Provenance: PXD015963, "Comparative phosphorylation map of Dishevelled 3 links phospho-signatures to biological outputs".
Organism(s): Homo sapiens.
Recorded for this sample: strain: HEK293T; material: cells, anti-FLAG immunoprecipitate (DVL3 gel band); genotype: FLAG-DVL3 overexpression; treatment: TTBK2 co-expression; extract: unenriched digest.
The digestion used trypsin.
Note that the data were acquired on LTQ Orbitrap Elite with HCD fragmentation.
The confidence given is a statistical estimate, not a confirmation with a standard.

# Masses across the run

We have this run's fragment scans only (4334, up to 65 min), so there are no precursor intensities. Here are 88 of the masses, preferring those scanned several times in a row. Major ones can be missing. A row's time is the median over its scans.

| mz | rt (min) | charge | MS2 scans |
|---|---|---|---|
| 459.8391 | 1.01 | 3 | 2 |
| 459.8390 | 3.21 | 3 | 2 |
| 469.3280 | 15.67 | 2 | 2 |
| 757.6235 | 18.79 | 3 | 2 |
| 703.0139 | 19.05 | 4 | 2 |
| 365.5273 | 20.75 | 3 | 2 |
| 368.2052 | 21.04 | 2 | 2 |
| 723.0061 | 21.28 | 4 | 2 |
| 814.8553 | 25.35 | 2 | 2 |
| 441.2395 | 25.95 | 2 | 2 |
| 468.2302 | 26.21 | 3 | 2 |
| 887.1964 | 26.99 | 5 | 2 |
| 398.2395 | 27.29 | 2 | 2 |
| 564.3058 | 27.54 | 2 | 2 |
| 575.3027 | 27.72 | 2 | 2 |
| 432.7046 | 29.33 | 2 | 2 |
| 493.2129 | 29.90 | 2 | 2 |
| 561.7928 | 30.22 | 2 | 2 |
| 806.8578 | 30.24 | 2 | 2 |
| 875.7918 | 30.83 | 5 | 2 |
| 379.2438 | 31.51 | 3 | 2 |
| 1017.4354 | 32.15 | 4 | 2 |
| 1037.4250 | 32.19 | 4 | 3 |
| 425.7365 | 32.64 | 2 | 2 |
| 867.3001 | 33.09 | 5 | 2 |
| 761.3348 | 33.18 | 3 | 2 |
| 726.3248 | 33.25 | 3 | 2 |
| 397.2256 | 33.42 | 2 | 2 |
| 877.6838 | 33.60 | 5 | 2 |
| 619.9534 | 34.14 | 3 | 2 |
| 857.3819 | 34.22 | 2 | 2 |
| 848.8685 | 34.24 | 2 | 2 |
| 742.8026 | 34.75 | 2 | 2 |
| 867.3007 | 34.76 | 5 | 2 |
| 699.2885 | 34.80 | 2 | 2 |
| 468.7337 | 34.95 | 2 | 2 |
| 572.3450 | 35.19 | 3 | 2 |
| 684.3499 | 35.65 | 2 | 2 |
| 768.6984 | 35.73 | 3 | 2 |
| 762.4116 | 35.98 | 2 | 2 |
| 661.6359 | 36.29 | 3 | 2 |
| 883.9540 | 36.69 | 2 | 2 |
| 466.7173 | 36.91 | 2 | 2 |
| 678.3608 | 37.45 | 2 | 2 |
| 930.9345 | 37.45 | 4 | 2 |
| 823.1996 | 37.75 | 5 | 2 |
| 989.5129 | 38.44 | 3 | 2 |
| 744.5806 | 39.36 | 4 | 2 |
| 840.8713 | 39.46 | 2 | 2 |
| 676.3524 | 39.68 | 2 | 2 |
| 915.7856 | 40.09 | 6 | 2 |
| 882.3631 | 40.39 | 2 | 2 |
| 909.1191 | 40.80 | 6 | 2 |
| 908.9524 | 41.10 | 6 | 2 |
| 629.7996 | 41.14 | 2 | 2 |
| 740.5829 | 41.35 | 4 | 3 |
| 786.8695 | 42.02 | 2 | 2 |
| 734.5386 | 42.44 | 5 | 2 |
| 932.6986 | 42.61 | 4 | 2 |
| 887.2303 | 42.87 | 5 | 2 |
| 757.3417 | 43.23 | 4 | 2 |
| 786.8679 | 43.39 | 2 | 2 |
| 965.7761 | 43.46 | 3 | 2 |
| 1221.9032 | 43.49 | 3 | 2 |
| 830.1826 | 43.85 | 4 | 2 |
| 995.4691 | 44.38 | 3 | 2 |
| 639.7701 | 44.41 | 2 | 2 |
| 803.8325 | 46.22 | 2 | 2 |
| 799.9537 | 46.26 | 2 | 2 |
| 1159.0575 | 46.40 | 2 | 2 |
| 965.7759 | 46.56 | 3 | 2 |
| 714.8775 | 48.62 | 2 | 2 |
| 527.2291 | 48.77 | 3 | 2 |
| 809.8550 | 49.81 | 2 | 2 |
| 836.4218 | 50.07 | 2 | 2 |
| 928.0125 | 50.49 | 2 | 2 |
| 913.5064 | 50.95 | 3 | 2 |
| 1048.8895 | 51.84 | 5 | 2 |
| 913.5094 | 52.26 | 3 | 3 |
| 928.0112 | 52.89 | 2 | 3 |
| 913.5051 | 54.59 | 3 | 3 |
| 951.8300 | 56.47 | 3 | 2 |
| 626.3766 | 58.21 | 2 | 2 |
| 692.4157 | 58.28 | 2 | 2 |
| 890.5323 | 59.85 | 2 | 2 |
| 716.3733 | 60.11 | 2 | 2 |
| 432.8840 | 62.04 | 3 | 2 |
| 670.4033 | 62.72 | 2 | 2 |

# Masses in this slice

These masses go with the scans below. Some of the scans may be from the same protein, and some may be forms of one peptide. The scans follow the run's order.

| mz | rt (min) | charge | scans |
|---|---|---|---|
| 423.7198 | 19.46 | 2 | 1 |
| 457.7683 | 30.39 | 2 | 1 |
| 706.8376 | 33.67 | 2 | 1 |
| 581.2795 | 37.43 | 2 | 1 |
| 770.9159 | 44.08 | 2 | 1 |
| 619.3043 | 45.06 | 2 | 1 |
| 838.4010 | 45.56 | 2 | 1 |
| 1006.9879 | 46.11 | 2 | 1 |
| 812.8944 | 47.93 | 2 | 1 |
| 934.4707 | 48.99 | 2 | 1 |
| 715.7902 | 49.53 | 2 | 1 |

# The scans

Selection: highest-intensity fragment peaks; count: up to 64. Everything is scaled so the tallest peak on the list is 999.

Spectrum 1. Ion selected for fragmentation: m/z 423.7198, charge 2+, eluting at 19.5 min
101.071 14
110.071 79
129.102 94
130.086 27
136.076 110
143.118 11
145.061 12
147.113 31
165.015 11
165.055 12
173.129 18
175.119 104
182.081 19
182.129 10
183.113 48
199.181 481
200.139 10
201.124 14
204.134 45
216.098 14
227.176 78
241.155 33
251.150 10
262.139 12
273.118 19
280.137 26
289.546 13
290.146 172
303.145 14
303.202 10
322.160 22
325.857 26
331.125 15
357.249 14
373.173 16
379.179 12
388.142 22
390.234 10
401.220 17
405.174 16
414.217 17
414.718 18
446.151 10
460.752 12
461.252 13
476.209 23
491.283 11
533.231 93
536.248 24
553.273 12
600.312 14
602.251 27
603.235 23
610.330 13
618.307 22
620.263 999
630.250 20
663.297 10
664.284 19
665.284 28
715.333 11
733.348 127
ID: LISGADDR
Posterior probability: 99%
From: Coatomer subunit beta' (COPB2, P35606)
Peak identities:
- 620.26: y6
- 199.18: a2
- 290.15: y2
- 733.35: y7
- 175.12: y1
- 533.23: y5
- 227.18: b2
- 183.11: IS-H2O internal
- 602.25: y6-H2O
- 603.24: y6-NH3
- 476.21: y4
- 388.14: y3-NH3
- 273.12: y2-NH3
- 173.13: IS-CO internal
- 414.72: precursor-H2O++
- 405.17: y3
- 331.13: SGAD internal
- 216.10: SGA internal
- 201.12: IS internal
- 145.06: SG internal
- 715.33: y7-H2O

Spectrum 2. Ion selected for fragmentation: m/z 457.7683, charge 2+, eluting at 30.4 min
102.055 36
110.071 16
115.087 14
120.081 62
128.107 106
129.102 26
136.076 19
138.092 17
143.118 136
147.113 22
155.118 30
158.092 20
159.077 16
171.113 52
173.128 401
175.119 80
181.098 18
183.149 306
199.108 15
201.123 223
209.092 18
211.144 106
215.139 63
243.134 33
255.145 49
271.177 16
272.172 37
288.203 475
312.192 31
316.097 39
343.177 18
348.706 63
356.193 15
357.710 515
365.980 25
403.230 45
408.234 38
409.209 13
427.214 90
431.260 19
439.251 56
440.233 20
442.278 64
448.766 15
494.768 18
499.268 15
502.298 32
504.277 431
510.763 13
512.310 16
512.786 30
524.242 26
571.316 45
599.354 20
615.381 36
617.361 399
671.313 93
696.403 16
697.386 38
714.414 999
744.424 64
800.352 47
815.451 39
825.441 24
ID: VTPLTDLR
Posterior probability: 99%
From: DNA mismatch repair protein Msh2 (MSH2, P43246)
Peak identities:
- 714.41: y6
- 357.71: y6++
- 288.20: y2
- 504.28: y4
- 173.13: a2
- 617.36: y5
- 183.15: PL-CO internal
- 201.12: b2
- 211.14: PL internal
- 175.12: y1
- 215.14: LT internal
- 348.71: y6-H2O++
- 171.11: TP-CO internal
- 403.23: y3
- 697.39: y6-NH3
- 408.23: y7++
- 312.19: TPL internal
- 599.35: y5-H2O
- 158.09: y1-NH3
- 181.10: TP-H2O internal
- 696.40: y6-H2O
- 512.31: b5
- 271.18: y2-NH3
- 448.77: precursor-H2O++
- 199.11: TP internal

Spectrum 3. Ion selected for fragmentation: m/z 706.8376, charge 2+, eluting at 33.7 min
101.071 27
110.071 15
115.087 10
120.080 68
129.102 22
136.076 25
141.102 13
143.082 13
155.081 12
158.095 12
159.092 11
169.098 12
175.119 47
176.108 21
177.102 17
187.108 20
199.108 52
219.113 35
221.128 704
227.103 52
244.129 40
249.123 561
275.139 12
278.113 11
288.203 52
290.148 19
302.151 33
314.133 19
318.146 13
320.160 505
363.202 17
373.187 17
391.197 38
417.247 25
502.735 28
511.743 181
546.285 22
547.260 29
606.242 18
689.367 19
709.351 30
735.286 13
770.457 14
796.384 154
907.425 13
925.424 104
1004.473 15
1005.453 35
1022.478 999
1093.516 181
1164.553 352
ID: TFAAPESYEELR
Posterior probability: 99%
From: Nucleolar protein 14 (NOP14, P78316)
Peak identities:
- 1022.48: y8
- 221.13: a2
- 249.12: b2
- 320.16: b3
- 1164.55: y10
- 1093.52: y9
- 511.74: y8++
- 796.38: y6
- 925.42: y7
- 120.08: Imm-F
- 288.20: y2
- 227.10: PE internal
- 199.11: PE-CO internal
- 175.12: y1
- 391.20: b4
- 1005.45: y8-NH3
- 219.11: FA internal
- 302.15: b3-H2O
- 709.35: y5
- 547.26: y9++
- 502.74: y8-H2O++
- 136.08: Imm-Y
- 417.25: y3
- 546.29: y4
- 314.13: PES internal
- 290.15: FAA internal
- 606.24: PESYE internal
- 373.19: b4-H2O
- 363.20: a4
- 1004.47: y8-H2O
- 143.08: AA internal
- 141.10: AP-CO internal
- 735.29: PESYEE internal
- 158.10: y1-NH3
- 169.10: AP internal
- 115.09: AA-CO internal

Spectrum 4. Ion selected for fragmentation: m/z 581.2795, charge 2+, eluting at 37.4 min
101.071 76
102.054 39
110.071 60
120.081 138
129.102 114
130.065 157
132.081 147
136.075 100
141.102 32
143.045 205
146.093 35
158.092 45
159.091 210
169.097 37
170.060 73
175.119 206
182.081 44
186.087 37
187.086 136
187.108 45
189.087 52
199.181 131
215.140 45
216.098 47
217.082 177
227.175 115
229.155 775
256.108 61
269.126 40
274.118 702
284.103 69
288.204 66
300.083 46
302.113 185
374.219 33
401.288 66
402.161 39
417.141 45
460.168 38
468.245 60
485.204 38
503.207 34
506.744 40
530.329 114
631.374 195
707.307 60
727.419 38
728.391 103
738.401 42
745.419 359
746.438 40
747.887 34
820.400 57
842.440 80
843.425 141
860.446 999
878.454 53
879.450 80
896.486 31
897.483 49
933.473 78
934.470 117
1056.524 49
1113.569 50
ID: DWDNTELIR
Posterior probability: 99%
From: Coatomer subunit beta' (COPB2, P35606)
Peak identities:
- 860.45: y7
- 274.12: a2
- 745.42: y6
- 159.09: Imm-W
- 175.12: y1
- 631.37: y5
- 302.11: b2
- 843.43: y7-NH3
- 199.18: LI-CO internal
- 227.18: LI internal
- 530.33: y4
- 728.39: y6-NH3
- 842.44: y7-H2O
- 284.10: b2-H2O
- 401.29: y3
- 288.20: y2
- 216.10: NT internal
- 417.14: b3
- 158.09: y1-NH3
- 102.05: Imm-E
- 460.17: DNTE internal

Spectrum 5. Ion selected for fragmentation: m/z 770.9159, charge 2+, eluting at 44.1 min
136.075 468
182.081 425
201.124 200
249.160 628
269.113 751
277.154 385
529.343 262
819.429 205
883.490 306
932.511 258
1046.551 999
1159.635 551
ID: LYLGDKELNIISY
Posterior probability: 99%
From: Coatomer subunit beta' (COPB2, P35606)
Peak identities:
- 1046.55: b9
- 269.11: y2
- 249.16: a2
- 1159.64: b10
- 136.08: Imm-Y
- 182.08: y1
- 277.15: b2
- 932.51: b8
- 819.43: b7
- 201.12: IS internal

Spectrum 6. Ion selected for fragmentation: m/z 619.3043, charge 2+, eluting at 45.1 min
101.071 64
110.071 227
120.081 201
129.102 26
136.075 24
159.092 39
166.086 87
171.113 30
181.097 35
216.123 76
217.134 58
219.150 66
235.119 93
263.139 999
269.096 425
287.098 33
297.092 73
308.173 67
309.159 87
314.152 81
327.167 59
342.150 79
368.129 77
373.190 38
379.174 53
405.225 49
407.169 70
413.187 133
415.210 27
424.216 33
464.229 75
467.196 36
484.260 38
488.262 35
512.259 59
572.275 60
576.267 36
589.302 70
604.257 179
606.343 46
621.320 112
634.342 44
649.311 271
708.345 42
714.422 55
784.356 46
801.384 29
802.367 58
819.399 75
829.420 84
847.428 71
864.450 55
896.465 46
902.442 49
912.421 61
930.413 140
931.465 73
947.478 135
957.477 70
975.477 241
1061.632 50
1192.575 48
ID: C[+125.0477]IAVHPTQPF
Posterior probability: 90%
From: Coatomer subunit beta' (COPB2, P35606)
Peak identities:
- 263.14: y2
- 649.31: b5
- 975.48: b8
- 110.07: Imm-H
- 120.08: Imm-F
- 947.48: a8
- 413.19: b3
- 621.32: a5
- 235.12: HP internal
- 166.09: y1
- 309.16: PTQ-H2O internal
- 829.42: b7-H2O
- 314.15: a2
- 342.15: b2
- 464.23: HPTQ internal
- 847.43: b7
- 957.48: b8-H2O
- 589.30: y5
- 308.17: AVH internal
- 101.07: Imm-Q
- 572.28: y5-NH3
- 327.17: PTQ internal
- 512.26: b4
- 405.23: AVHP internal
- 896.47: y8
- 708.35: y6-H2O
- 373.19: y3-H2O
- 484.26: a4
- 424.22: b7++
- 171.11: AV internal
- 415.21: b7-H2O++

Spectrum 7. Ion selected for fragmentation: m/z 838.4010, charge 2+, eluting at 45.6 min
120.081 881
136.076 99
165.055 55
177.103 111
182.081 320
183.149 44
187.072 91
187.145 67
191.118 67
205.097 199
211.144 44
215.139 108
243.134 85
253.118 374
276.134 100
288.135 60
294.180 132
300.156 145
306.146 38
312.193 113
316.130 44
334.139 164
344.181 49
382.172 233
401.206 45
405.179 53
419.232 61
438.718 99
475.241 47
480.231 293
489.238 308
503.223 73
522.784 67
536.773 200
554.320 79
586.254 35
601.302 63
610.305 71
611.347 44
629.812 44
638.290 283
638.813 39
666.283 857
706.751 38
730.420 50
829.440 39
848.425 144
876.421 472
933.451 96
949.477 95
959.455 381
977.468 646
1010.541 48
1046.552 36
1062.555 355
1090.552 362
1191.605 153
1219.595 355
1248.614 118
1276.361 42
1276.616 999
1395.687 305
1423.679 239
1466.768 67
ID: DRSSGYPLTIEGFAY
Posterior probability: 99%
From: Heterogeneous nuclear ribonucleoprotein U-like protein 1 (HNRNPUL1, Q9BUJ2)
Peak identities:
- 1276.62: b12
- 120.08: Imm-F
- 666.28: b6
- 977.47: b9
- 876.42: b8
- 959.46: b9-H2O
- 253.12: y2
- 1090.55: b10
- 1062.56: a10
- 1219.60: b11
- 182.08: y1
- 489.24: b9++
- 1395.69: a13
- 480.23: b9-H2O++
- 638.29: a6
- 1423.68: b13
- 382.17: b7++
- 536.77: b10-H2O++
- 205.10: GF internal
- 334.14: EGF internal
- 1191.61: a11
- 300.16: IEG internal
- 848.43: a8
- 294.18: PLT-H2O internal
- 1248.61: a12
- 312.19: PLT internal
- 177.10: GF-CO internal
- 215.14: LT internal
- 276.13: GFA internal
- 136.08: Imm-Y
- 438.72: b8++
- 949.48: a9
- 187.07: EG internal
- 243.13: IE internal
- 554.32: PLTIE internal
- 503.22: b5
- 610.31: b11++
- 187.15: LT-CO internal
- 601.30: b11-H2O++
- 405.18: SGYP internal
- 344.18: TIE internal
- 401.21: TIEG internal
- 211.14: PL internal
- 629.81: b12-H2O++
- 316.13: EGF-H2O internal
- 183.15: PL-CO internal
- 638.81: b12++
- 586.25: y5

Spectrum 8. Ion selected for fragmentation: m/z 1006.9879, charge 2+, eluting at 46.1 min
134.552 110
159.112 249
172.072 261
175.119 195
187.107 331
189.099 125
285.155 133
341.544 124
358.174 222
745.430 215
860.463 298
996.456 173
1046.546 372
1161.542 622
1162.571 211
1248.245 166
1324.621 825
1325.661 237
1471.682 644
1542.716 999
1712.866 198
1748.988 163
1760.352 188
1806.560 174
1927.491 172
Compared with scan 4, this peptide measures about 851.42 Da heavier. Recurring here: scan 4's y1, y6 and y7.
ID: SVNGLAFYDWDNTELIR
Posterior probability: 99%
From: Coatomer subunit beta' (COPB2, P35606)
Peak identities:
- 1542.72: y12
- 1324.62: y10
- 1471.68: y11
- 1161.54: y9
- 1046.55: y8
- 187.11: b2
- 860.46: y7
- 172.07: NG internal
- 159.11: a2
- 358.17: b4
- 745.43: y6
- 175.12: y1
- 285.16: NGL internal

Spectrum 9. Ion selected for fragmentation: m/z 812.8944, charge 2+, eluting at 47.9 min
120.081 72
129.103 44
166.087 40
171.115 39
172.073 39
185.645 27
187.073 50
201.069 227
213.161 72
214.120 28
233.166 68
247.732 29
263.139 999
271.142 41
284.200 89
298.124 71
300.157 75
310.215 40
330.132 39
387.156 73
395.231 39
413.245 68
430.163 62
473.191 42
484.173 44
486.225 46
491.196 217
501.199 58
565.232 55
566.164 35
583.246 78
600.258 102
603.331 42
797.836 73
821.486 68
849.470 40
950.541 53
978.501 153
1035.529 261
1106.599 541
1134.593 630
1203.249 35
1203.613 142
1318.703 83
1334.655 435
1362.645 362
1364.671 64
ID: FLADRFVEGVC[+125.0477]PF
Posterior probability: 90%
From: Methionine--tRNA ligase, cytoplasmic (MARS1, P56192)
Peak identities:
- 263.14: y2
- 1134.59: b10
- 1106.60: a10
- 1334.66: a11
- 1362.65: b11
- 1035.53: b9
- 491.20: y3
- 978.50: b8
- 300.16: LAD internal
- 120.08: Imm-F
- 233.17: a2
- 187.07: AD internal
- 603.33: b5
- 166.09: y1
- 849.47: b7

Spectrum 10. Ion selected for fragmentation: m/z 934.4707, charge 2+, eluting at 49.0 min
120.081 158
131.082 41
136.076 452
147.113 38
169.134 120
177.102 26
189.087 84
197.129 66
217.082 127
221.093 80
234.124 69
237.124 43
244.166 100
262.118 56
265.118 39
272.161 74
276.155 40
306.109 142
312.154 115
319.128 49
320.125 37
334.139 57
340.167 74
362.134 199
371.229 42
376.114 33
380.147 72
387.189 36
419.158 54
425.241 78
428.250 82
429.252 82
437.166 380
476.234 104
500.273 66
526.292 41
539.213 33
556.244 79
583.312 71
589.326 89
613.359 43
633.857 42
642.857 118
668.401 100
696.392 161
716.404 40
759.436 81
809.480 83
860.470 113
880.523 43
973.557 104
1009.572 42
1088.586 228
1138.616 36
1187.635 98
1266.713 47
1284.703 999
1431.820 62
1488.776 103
ID: DTYGFPVDLTGLIAEEK
Posterior probability: 99%
From: Alanine--tRNA ligase, cytoplasmic (AARS1, P49588)
Peak identities:
- 1284.70: y12
- 136.08: Imm-Y
- 437.17: b4
- 1088.59: y10
- 362.13: b3-H2O
- 120.08: Imm-F
- 217.08: b2
- 169.13: PV-CO internal
- 642.86: y12++
- 312.15: PVD internal
- 860.47: y8
- 476.23: y4
- 973.56: y9
- 1488.78: y14
- 1187.64: y11
- 589.33: y5
- 189.09: a2
- 759.44: y7
- 221.09: YG internal
- 425.24: PVDL internal
- 272.16: LTG internal
- 380.15: b3
- 583.31: PVDLTG internal
- 197.13: PV internal
- 419.16: b4-H2O
- 1266.71: y12-H2O
- 237.12: TY-CO internal
- 633.86: y12-H2O++
- 276.16: y2
- 265.12: TY internal
- 147.11: y1
- 387.19: y3-H2O

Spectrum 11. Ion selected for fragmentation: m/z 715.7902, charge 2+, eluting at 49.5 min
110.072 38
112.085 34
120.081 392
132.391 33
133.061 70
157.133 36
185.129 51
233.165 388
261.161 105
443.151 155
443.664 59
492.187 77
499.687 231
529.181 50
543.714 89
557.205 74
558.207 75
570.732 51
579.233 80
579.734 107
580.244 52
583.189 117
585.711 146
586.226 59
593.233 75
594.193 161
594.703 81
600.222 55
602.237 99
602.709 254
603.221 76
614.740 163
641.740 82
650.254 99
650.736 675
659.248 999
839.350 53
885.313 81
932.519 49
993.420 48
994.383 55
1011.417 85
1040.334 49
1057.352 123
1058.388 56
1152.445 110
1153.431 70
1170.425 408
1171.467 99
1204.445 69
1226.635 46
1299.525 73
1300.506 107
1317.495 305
ID: C[+125.0477]NNC[+125.0477]DQELNK
Posterior probability: 60%
From: Nucleolar protein 11 (NOL11, Q9H8H0), if the peptide is right
Peak identities:
- 1170.43: b8
- 1057.35: b7
- 261.16: y2

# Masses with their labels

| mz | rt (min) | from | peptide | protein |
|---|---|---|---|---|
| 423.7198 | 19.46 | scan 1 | LISGADDR | COPB2 |
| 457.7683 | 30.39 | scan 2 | VTPLTDLR | MSH2 |
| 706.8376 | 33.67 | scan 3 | TFAAPESYEELR | NOP14 |
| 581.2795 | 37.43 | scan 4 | DWDNTELIR | COPB2 |
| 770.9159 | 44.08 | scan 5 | LYLGDKELNIISY | COPB2 |
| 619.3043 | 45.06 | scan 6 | C[+125.0477]IAVHPTQPF | COPB2 |
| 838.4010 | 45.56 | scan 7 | DRSSGYPLTIEGFAY | HNRNPUL1 |
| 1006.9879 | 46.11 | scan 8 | SVNGLAFYDWDNTELIR | COPB2 |
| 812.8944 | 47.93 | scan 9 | FLADRFVEGVC[+125.0477]PF | MARS1 |
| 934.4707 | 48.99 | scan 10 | DTYGFPVDLTGLIAEEK | AARS1 |
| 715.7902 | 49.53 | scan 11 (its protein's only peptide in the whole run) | C[+125.0477]NNC[+125.0477]DQELNK (uncertain) | NOL11, if the peptide is right (rests on one peptide) |

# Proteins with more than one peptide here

- Scans 1, 4, 5, 6 and 8: 5 peptides of Coatomer subunit beta' (COPB2, P35606). These scans cover residues 104-113, 202-209, 443-459 and 573-585 of its 906 residues.